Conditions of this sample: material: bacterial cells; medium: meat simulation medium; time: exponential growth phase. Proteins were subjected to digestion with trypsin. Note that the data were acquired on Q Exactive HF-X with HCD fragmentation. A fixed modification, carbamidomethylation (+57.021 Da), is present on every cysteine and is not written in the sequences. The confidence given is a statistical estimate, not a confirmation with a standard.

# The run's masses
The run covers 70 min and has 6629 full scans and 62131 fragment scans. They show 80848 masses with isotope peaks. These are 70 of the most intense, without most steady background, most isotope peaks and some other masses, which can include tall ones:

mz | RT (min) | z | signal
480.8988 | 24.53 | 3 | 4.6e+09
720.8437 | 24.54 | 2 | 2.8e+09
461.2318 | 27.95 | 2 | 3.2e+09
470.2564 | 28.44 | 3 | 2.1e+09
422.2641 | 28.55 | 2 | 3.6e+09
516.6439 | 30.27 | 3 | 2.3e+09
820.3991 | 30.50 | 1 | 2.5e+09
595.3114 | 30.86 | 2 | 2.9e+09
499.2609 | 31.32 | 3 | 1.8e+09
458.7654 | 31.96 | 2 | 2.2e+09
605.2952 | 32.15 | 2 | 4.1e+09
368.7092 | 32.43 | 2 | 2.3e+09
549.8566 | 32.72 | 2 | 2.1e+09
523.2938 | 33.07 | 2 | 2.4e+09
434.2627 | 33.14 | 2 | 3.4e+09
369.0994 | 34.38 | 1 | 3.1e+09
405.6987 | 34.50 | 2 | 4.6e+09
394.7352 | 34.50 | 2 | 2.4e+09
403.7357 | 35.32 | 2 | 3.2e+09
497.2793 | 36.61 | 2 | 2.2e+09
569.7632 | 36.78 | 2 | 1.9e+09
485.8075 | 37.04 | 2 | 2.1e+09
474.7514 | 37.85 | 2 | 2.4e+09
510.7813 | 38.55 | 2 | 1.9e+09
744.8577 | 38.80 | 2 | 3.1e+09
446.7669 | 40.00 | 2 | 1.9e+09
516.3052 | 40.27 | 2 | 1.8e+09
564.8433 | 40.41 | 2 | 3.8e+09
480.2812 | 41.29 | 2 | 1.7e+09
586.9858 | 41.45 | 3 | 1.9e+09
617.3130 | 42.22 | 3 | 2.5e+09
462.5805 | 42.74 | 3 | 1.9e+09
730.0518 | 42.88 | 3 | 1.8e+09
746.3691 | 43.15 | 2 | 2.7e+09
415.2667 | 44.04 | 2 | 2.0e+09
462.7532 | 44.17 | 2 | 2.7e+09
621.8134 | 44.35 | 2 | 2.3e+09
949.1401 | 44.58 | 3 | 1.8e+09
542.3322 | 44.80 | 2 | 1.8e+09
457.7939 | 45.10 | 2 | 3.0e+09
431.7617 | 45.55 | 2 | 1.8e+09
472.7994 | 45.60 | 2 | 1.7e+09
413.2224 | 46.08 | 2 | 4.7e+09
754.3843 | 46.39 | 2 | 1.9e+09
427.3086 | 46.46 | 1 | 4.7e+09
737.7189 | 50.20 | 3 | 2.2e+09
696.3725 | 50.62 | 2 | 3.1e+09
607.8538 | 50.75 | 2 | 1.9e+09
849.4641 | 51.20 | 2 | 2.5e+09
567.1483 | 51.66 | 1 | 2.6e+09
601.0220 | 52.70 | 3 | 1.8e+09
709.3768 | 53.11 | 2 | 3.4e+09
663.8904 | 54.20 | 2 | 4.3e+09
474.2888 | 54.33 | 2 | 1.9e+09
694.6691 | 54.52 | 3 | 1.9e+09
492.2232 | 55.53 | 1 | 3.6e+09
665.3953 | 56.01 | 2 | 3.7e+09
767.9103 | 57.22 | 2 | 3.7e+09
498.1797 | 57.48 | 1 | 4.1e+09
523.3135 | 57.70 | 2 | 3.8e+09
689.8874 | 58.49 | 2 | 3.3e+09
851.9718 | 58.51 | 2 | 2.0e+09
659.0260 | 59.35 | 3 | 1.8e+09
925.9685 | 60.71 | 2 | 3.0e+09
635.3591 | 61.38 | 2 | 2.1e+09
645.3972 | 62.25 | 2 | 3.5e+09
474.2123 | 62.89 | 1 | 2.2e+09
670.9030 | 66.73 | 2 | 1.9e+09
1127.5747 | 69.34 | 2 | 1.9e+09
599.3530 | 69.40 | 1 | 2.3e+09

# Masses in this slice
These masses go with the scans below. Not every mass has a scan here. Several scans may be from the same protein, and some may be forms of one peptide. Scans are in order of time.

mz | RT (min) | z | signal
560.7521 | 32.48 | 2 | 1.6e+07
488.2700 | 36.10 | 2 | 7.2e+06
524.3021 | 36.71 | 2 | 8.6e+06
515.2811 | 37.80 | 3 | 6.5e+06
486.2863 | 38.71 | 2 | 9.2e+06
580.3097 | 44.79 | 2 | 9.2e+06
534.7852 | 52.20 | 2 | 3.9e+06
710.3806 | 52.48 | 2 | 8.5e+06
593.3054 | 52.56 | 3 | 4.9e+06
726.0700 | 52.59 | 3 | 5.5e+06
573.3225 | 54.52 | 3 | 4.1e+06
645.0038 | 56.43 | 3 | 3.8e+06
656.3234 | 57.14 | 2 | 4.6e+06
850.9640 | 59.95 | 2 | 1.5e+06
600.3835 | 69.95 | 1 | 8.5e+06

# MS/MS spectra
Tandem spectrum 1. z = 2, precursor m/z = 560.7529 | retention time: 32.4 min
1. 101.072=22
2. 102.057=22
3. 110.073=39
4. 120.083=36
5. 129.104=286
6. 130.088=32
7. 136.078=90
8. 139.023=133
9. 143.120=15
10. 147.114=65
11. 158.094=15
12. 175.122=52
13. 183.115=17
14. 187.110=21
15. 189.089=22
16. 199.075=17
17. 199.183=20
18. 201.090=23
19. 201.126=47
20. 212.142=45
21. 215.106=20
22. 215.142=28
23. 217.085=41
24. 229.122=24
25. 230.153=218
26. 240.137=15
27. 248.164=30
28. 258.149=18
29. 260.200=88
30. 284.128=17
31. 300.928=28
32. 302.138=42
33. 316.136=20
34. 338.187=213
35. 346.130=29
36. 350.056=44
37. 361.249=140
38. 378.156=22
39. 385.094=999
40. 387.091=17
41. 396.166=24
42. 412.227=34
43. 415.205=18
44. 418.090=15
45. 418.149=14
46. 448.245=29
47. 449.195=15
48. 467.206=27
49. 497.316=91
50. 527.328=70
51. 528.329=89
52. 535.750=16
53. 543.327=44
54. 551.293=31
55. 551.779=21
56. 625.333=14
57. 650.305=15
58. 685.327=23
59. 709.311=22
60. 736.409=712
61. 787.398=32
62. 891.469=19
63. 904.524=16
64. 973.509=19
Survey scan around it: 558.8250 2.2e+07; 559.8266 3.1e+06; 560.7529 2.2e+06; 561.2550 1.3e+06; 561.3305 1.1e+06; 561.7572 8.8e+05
Assignments: no assignments
Shortlist: none found

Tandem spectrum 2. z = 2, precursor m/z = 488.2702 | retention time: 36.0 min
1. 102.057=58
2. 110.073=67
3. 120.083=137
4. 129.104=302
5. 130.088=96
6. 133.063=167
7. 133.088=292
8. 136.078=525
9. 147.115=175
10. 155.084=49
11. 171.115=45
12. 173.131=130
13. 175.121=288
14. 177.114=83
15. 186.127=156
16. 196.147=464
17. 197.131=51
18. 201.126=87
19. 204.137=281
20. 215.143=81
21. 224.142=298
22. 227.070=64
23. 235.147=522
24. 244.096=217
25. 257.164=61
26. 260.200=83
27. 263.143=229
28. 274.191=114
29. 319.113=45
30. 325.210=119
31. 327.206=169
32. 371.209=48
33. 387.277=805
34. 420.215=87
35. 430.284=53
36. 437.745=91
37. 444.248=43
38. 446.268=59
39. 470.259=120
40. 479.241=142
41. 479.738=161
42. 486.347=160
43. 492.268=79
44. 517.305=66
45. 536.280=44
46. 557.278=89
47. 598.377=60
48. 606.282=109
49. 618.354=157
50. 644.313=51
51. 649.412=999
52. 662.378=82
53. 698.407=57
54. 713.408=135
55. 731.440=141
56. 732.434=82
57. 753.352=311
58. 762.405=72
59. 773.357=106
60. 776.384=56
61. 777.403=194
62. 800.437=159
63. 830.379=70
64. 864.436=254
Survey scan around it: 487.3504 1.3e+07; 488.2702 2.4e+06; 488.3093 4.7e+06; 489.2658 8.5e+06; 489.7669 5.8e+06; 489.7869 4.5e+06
Assignments: 102.057 is immonium E; 129.104 is y1-H2O; 130.088 is y1-NH3; 147.115 is y1; 227.070 is b2-NH3; 244.096 is b2; 260.200 is y2; 446.268 is y4; 517.305 is y5; 618.354 is y6; 731.440 is y7
Shortlist:
1) DQLTAGELK isolated at M+1, 0.90
Protein: Serine hydrolase domain-containing protein (RAK27_01335, A0AAW9K1T9)

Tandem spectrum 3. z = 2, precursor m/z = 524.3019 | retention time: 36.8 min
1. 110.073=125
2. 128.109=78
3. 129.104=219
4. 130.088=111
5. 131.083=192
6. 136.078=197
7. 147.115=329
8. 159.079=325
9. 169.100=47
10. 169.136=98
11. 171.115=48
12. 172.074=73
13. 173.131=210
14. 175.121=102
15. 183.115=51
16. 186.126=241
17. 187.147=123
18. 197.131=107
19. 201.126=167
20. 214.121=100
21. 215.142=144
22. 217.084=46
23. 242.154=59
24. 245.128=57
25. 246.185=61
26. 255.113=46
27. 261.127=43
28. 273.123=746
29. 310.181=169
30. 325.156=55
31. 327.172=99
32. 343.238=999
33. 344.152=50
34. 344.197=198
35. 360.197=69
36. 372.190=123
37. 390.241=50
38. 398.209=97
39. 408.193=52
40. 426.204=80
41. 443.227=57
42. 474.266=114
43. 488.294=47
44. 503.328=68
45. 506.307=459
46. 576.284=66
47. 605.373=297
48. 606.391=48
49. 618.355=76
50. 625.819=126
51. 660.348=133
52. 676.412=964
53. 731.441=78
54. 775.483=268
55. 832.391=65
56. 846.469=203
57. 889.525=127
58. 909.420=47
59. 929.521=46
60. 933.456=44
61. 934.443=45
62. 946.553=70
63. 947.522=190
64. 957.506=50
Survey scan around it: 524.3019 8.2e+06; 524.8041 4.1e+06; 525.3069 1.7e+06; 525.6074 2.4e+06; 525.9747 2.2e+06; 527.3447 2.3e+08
Assignments: 129.104 is y1-H2O; 130.088 is y1-NH3; 131.083 is a2; 136.078 is immonium Y; 147.115 is y1; 159.079 is b2; 169.136 is int PV-CO; 171.115 is int VA; 172.074 is int GN; 186.126 is int NV-CO; 197.131 is int PV; 214.121 is int NV; 245.128 is a3; 246.185 is y2; 255.113 is b3-H2O; 261.127 is int YP; 273.123 is b3; 343.238 is y3; 344.197 is a4; 360.197 is int VYP; 372.190 is b4; 426.204 is b5-NH3; 443.227 is b5; 488.294 is y4-H2O; 506.307 is y4; 605.373 is y5; 676.412 is y6; 775.483 is y7; 889.525 is y8; 929.521 is y9-NH3; 946.553 is y9
Shortlist:
1) TGNVAVYPVK, 0.99
Protein: Serine hydrolase domain-containing protein (RAK27_01335, A0AAW9K1T9)

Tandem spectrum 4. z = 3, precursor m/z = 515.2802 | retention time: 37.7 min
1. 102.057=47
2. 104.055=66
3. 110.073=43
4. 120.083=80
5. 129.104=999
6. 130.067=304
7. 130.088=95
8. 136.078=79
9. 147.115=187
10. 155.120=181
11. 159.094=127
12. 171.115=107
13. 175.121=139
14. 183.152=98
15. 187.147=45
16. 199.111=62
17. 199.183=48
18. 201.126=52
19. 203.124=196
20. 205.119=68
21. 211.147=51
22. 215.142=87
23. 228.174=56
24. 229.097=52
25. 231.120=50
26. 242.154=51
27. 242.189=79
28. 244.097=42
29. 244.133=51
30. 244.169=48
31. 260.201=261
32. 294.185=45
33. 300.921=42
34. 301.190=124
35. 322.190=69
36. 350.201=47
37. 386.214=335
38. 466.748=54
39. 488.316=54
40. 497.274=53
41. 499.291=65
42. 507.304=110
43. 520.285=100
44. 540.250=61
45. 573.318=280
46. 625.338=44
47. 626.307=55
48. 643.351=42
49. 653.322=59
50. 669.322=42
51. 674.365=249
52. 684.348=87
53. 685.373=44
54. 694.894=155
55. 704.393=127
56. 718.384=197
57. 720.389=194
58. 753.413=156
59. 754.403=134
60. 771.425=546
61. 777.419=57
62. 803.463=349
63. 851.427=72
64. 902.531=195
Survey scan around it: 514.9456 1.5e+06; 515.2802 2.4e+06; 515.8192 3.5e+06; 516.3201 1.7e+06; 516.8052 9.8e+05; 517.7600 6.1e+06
Assignments: 159.094 is immonium W; 175.121 is y1; 242.189 is b2; 386.214 is y7^2; 573.318 is y5; 674.365 is y6; 753.413 is y7-H2O; 754.403 is b6-H2O; 771.425 is y7
Shortlist:
1) LKQDWTPTGNLNR isolated at M+1, 0.90
Protein: Serine hydrolase domain-containing protein (RAK27_01335, A0AAW9K1T9)

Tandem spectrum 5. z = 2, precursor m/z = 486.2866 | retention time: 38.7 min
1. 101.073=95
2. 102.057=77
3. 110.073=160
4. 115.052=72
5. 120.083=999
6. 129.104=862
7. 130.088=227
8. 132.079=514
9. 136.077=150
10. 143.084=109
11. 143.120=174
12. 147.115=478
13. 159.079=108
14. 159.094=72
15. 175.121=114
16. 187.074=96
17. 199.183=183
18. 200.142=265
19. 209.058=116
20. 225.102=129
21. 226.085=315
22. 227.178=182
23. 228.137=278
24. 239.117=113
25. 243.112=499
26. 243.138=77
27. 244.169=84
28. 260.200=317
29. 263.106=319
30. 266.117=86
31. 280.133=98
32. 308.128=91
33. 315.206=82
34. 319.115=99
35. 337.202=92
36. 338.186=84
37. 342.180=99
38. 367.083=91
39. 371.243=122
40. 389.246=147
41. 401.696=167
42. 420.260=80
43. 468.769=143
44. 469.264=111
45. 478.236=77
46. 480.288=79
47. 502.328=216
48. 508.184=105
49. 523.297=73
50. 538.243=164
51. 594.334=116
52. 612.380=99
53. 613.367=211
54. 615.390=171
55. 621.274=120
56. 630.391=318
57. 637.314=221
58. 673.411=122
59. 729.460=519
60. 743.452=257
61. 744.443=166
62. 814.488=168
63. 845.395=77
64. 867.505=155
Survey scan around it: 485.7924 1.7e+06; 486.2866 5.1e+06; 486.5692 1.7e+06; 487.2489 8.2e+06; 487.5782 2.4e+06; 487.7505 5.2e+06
Assignments: 101.073 is immonium Q; 102.057 is immonium E; 129.104 is y1-H2O; 130.088 is y1-NH3; 147.115 is y1; 225.102 is b2-H2O; 226.085 is b2-NH3; 243.112 is b2; 260.200 is y2; 342.180 is b3; 389.246 is y3; 420.260 is y7-H2O^2; 502.328 is y4; 612.380 is y5-H2O; 613.367 is y5-NH3; 630.391 is y5; 729.460 is y6
Shortlist:
1) NQVQIEIK, 0.99
Protein: Diguanylate cyclase (RAK27_11110, A0AAW9K4U4)

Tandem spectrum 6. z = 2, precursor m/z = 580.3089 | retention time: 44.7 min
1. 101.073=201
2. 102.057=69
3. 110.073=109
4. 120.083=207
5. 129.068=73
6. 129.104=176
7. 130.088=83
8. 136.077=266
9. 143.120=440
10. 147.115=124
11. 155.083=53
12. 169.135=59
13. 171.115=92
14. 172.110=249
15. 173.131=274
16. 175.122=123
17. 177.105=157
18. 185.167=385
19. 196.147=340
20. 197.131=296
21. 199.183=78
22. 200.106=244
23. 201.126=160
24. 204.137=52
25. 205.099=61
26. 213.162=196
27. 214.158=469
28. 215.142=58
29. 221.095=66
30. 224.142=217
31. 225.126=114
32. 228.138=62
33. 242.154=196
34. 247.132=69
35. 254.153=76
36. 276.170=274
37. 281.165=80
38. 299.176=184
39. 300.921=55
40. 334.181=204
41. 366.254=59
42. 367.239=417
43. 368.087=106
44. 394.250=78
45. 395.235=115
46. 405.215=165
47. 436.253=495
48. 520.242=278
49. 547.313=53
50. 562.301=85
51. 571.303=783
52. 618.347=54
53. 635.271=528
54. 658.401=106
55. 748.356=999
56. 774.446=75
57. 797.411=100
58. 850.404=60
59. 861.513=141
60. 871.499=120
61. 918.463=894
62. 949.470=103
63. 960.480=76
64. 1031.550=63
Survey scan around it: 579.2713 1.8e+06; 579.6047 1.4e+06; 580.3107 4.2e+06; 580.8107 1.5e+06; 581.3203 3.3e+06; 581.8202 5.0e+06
Assignments: 101.073 is a1; 102.057 is immonium E; 143.120 is int LG-CO; 171.115 is int LG; 175.122 is y1; 214.158 is a2; 224.142 is b2-H2O; 225.126 is b2-NH3; 242.154 is b2; 276.170 is y2; 281.165 is b3-H2O; 299.176 is b3; 394.250 is b4-H2O; 395.235 is b4-NH3; 405.215 is y3; 520.242 is y4; 571.303 is precursor-H2O^2; 635.271 is y5; 748.356 is y6; 918.463 is y8; 1031.550 is y9
Shortlist:
1) QLGILDDETR, 0.99
Protein: Diguanylate cyclase (RAK27_11110, A0AAW9K4U4)

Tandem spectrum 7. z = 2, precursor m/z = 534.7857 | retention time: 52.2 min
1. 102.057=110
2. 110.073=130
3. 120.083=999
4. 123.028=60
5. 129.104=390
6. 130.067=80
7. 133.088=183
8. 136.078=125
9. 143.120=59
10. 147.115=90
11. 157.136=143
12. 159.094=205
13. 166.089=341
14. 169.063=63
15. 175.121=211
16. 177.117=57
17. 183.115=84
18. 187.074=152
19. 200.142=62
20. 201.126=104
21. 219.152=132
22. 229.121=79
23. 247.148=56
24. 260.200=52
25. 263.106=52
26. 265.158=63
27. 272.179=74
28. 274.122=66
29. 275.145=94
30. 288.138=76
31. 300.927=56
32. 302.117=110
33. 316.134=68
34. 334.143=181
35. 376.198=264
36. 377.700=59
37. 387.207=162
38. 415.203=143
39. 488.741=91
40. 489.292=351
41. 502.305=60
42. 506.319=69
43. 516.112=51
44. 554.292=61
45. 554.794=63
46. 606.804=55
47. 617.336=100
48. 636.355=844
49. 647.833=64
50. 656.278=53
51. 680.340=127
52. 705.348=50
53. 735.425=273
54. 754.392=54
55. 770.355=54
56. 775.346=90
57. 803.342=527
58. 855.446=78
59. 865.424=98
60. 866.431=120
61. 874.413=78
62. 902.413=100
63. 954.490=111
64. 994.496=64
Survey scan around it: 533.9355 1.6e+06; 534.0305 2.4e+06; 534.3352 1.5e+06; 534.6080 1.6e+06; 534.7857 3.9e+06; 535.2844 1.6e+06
Assignments: 102.057 is a1; 120.083 is immonium F; 169.063 is b2-H2O; 175.121 is y1; 187.074 is b2; 316.134 is b3-H2O; 334.143 is b3; 376.198 is y3; 415.203 is b4-H2O; 636.355 is y5; 735.425 is y6
Shortlist:
1) EGFVFLSNR, 0.99
Protein: Serine hydrolase domain-containing protein (RAK27_01335, A0AAW9K1T9)

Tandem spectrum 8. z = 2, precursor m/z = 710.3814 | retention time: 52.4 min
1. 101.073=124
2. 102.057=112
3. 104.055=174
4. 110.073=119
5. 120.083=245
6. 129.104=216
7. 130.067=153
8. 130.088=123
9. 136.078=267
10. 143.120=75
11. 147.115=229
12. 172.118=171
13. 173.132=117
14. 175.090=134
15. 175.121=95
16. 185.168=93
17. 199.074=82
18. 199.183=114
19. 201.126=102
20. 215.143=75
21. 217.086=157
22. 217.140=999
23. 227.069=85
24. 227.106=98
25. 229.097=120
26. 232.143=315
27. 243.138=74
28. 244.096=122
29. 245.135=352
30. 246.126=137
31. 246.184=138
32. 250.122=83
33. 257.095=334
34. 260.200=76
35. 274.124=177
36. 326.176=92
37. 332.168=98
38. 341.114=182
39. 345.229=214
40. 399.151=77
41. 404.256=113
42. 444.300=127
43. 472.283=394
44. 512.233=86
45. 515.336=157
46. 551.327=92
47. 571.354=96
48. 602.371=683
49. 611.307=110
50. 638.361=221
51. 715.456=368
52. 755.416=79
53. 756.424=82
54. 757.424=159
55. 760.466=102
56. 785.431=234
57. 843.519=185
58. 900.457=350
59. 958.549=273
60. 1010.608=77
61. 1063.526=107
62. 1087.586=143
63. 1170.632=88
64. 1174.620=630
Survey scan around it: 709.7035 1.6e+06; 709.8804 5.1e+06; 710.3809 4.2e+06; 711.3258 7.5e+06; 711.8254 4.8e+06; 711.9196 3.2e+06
Assignments: 101.073 is immonium Q; 102.057 is immonium E; 104.055 is immonium M; 173.132 is int LS-CO; 175.121 is y1; 199.074 is int SE-H2O; 201.126 is int LS; 217.086 is int SE; 217.140 is a2; 232.143 is y2; 244.096 is int DQ; 245.135 is b2; 332.168 is b3; 345.229 is y3; 444.300 is y4; 515.336 is y5; 602.371 is y6; 715.456 is y7; 843.519 is y8; 958.549 is y9; 1087.586 is y10; 1174.620 is y11
Shortlist:
1) MLSEDQISAVIGR isolated at M+1, 0.99
Protein: Diguanylate cyclase (RAK27_11110, A0AAW9K4U4)

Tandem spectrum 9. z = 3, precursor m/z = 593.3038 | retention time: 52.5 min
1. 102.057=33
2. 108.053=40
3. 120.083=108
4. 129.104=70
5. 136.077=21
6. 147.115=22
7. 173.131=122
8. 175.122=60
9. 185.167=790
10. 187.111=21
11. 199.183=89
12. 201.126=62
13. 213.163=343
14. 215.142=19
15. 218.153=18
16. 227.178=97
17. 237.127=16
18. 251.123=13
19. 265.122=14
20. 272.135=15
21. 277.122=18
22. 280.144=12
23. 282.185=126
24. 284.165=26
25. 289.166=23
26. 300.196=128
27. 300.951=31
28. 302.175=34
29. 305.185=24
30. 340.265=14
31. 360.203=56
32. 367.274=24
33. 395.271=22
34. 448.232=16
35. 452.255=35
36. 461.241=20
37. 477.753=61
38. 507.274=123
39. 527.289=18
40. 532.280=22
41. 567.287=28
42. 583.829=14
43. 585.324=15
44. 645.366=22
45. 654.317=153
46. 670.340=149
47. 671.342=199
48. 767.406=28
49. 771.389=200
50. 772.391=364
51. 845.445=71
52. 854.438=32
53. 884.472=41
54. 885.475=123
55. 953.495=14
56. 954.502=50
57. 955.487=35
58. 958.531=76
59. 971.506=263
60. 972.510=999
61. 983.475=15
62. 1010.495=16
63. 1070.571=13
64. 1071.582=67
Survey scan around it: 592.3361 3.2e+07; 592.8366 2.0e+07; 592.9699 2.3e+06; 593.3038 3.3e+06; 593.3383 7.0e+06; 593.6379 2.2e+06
Assignments: 102.057 is immonium E; 120.083 is immonium F; 129.104 is y1-H2O; 147.115 is y1; 201.126 is y2-NH3; 218.153 is y2; 305.185 is y3; 452.255 is y4; 567.287 is y5; 654.317 is y6; 767.406 is y7; 854.438 is y8; 983.475 is y9; 1010.495 is b8
Shortlist:
1) IKEFFEESISDFSAK isolated at M+1, 0.90
Protein: Diguanylate cyclase (RAK27_11110, A0AAW9K4U4)

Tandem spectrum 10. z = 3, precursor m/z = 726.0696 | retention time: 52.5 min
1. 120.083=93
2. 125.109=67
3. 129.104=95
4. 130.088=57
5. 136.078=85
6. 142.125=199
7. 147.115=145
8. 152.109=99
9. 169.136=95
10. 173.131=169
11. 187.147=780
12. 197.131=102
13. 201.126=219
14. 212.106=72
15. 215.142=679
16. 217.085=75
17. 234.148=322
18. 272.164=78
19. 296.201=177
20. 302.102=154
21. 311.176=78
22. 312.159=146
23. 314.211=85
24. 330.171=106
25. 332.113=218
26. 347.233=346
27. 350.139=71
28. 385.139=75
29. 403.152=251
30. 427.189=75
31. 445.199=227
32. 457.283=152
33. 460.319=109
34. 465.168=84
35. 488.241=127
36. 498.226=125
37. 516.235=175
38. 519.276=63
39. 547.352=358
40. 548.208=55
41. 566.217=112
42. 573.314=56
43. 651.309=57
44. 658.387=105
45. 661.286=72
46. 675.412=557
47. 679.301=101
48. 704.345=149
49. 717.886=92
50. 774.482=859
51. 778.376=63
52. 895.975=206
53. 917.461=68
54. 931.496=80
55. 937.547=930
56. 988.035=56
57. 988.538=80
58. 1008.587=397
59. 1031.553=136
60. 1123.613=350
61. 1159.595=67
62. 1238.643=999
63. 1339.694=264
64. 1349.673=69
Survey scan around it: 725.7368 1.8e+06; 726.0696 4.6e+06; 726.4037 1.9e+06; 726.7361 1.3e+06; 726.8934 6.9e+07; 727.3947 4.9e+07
Assignments: 129.104 is y1-H2O; 130.088 is y1-NH3; 147.115 is y1; 173.131 is a2; 201.126 is b2; 296.201 is b3-H2O; 314.211 is b3; 457.283 is y4; 704.345 is y6; 895.975 is y16^2; 917.461 is y8; 931.496 is y17^2; 988.035 is y18^2; 988.538 is y18^2 M+1; 1031.553 is y19^2; 1159.595 is y10
Shortlist:
1) ISLAPNVHAIELNVSCPNVK isolated at M+1, 0.90
Protein: Dihydroorotate dehydrogenase (pyrD, A0AAW9K2G5)

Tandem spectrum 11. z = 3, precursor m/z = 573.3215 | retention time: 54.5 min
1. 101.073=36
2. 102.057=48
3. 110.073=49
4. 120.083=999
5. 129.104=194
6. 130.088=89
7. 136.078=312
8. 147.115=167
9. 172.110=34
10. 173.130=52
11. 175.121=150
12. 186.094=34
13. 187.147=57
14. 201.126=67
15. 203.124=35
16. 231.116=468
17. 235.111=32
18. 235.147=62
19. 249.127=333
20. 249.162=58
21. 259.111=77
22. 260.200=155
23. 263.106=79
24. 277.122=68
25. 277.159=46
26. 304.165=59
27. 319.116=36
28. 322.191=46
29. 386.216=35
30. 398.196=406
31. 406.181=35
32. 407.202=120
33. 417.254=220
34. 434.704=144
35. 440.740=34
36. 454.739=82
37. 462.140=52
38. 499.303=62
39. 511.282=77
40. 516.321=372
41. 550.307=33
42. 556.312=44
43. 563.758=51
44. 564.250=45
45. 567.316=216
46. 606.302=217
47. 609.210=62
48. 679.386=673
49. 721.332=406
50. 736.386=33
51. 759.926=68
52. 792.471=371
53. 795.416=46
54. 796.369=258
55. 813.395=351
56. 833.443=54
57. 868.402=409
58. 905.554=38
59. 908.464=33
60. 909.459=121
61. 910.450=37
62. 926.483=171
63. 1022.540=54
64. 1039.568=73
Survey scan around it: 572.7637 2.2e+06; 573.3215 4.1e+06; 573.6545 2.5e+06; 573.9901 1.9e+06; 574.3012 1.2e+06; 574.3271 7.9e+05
Assignments: 101.073 is a1; 102.057 is immonium E; 136.078 is immonium Y; 172.110 is a2; 175.121 is y1; 235.147 is b4^2; 249.162 is int LY-CO; 277.159 is int LY; 304.165 is y2; 398.196 is b7-H2O^2; 407.202 is b7^2; 417.254 is y3; 454.739 is b8-H2O^2; 511.282 is b9-H2O^2; 516.321 is y4; 567.316 is precursor-H2O^3; 679.386 is y5; 759.926 is y12^2; 792.471 is y6; 796.369 is b7-NH3; 813.395 is b7; 905.554 is y7; 908.464 is b8-H2O; 909.459 is b8-NH3; 926.483 is b8; 1022.540 is b9-NH3; 1039.568 is b9
Shortlist:
1) QAIRDNDILYVLER, 0.99
Protein: Diguanylate cyclase (RAK27_11110, A0AAW9K4U4)

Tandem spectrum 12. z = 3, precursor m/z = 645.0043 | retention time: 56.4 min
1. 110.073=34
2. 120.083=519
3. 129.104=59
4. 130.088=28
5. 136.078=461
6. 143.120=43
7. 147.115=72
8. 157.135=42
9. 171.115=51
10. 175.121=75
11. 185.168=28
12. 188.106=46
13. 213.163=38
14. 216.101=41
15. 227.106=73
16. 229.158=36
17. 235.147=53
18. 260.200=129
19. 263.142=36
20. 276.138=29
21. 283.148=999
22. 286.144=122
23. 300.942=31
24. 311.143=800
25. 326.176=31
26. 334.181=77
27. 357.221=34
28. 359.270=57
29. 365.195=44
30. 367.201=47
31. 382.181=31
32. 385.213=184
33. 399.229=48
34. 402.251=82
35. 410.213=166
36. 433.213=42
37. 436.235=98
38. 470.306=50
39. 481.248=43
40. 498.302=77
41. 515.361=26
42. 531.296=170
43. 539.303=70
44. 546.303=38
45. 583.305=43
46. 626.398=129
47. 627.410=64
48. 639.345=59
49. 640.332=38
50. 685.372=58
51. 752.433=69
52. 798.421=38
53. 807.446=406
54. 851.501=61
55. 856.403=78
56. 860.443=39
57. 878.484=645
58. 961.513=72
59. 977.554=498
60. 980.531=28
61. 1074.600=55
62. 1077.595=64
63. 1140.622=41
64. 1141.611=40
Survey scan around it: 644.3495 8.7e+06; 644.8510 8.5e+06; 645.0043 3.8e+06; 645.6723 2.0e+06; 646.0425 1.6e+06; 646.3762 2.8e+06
Assignments: 110.073 is immonium H; 120.083 is immonium F; 129.104 is y1-H2O; 130.088 is y1-NH3; 136.078 is immonium Y; 147.115 is y1; 276.138 is int AFG; 283.148 is b6-H2O^2; 326.176 is int PEV; 365.195 is b4; 436.235 is b5; 539.303 is y9^2; 583.305 is b6; 639.345 is y5; 640.332 is b7; 752.433 is y6; 851.501 is y7; 856.403 is b9; 980.531 is y8; 1077.595 is y9
Shortlist:
1) HGGIAFGTDPEVIYDLTK, 0.98
Protein: Dihydroorotate dehydrogenase (pyrD, A0AAW9K2G5)

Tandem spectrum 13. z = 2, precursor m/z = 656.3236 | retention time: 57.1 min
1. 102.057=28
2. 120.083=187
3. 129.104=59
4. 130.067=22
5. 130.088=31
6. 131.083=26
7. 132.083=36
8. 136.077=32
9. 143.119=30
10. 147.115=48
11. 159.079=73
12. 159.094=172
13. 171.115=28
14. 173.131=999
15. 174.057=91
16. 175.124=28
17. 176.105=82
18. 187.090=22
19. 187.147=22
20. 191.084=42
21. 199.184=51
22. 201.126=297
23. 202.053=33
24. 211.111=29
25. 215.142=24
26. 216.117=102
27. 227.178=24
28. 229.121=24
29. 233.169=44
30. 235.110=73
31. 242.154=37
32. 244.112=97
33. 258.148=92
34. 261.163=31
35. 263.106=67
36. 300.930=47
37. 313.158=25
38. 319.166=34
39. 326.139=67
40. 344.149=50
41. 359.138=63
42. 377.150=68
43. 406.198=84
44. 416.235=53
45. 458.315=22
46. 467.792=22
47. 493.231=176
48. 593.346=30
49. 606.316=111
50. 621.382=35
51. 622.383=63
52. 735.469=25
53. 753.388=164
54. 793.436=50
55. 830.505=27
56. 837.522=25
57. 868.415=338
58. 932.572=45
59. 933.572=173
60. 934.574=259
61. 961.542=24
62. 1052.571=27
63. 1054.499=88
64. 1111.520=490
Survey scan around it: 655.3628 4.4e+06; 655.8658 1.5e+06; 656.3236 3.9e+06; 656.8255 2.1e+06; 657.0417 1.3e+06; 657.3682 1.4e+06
Assignments: 120.083 is immonium F; 129.104 is y1-H2O; 130.088 is y1-NH3; 143.119 is int LG-CO; 147.115 is y1; 159.094 is immonium W; 171.115 is int LG; 173.131 is a2; 201.126 is b2; 216.117 is int GW-CO; 233.169 is int FL-CO; 235.110 is int DF-CO; 244.112 is int GW; 258.148 is b3; 261.163 is int FL; 263.106 is int DF; 319.166 is y3; 359.138 is int GWD; 406.198 is y4; 493.231 is y5; 606.316 is y6; 753.388 is y7; 868.415 is y8; 1054.499 is y9; 1111.520 is y10
Shortlist:
1) SLGWDFLSSGDK, 0.99
Protein: Serine hydrolase domain-containing protein (RAK27_01335, A0AAW9K1T9)

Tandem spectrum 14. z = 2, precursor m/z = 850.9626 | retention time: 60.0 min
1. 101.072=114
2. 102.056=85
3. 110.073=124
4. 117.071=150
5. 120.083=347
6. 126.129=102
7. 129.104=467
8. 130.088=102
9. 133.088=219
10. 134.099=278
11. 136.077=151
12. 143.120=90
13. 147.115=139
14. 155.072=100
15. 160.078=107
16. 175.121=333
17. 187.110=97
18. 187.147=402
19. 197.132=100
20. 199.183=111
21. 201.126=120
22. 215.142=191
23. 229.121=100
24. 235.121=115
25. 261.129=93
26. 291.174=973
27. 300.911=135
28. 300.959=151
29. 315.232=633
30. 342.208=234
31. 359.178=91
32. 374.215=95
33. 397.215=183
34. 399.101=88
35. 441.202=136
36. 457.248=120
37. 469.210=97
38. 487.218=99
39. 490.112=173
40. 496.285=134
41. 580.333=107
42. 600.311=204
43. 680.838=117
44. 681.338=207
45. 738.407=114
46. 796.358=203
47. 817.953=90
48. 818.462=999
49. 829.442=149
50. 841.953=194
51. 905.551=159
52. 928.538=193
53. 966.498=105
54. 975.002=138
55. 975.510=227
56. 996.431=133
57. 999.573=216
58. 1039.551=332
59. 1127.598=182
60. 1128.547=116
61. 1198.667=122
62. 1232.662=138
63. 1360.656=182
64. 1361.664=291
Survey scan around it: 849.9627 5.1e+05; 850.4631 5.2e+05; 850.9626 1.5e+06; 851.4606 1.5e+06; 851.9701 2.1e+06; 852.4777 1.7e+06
Relative to scan 11, this peptide measures about 17.03 Da lighter. Shared peaks include scan 11's y1 and y7. Moved by the same mass: scan 11's b7 to 796.358.
Assignments: 101.072 is immonium Q; 102.056 is immonium E; 136.077 is immonium Y; 175.121 is y1; 681.338 is b6; 796.358 is b7; 841.953 is precursor-H2O^2; 905.551 is y7
Shortlist:
1) (pyro)-QAIRDNDILYVLER, 0.60
2) another sequence or form, 0.40
Protein: Diguanylate cyclase (RAK27_11110, A0AAW9K4U4), if the peptide is right

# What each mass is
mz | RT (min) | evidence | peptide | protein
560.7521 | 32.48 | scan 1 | unknown | -
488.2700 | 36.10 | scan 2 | DQLTAGELK isolated at M+1 | Serine hydrolase domain-containing protein (A0AAW9K1T9)
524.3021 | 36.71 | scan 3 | TGNVAVYPVK | Serine hydrolase domain-containing protein (A0AAW9K1T9)
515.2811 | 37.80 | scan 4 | LKQDWTPTGNLNR isolated at M+1 | Serine hydrolase domain-containing protein (A0AAW9K1T9)
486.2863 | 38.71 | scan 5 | NQVQIEIK | Diguanylate cyclase (A0AAW9K4U4)
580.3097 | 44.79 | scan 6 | QLGILDDETR | Diguanylate cyclase (A0AAW9K4U4)
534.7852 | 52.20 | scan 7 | EGFVFLSNR | Serine hydrolase domain-containing protein (A0AAW9K1T9)
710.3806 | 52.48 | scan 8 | MLSEDQISAVIGR isolated at M+1 | Diguanylate cyclase (A0AAW9K4U4)
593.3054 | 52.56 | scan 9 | IKEFFEESISDFSAK isolated at M+1 | Diguanylate cyclase (A0AAW9K4U4)
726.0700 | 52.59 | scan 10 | ISLAPNVHAIELNVSCPNVK isolated at M+1 | pyrD
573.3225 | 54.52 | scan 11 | QAIRDNDILYVLER | Diguanylate cyclase (A0AAW9K4U4)
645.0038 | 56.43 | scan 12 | HGGIAFGTDPEVIYDLTK | pyrD
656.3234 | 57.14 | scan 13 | SLGWDFLSSGDK | Serine hydrolase domain-containing protein (A0AAW9K1T9)
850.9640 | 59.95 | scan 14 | (pyro)-QAIRDNDILYVLER (uncertain) | Diguanylate cyclase (A0AAW9K4U4), if the peptide is right
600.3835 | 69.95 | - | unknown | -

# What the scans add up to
- Scans 2, 3, 4, 7 and 13: 5 peptides of Serine hydrolase domain-containing protein (RAK27_01335, A0AAW9K1T9). These scans cover residues 36-45, 116-124, 256-280 and 305-313 of its 344 residues.
- Scans 5, 6, 8, 9 and 11: 5 peptides of Diguanylate cyclase (RAK27_11110, A0AAW9K4U4). These scans cover residues 125-134, 175-187, 194-207 and 230-252 of its 281 residues. Scan 14 may belong here too.
- Scans 10 and 12: 2 peptides of Dihydroorotate dehydrogenase (pyrD, A0AAW9K2G5). These scans cover residues 115-152 of its 305 residues.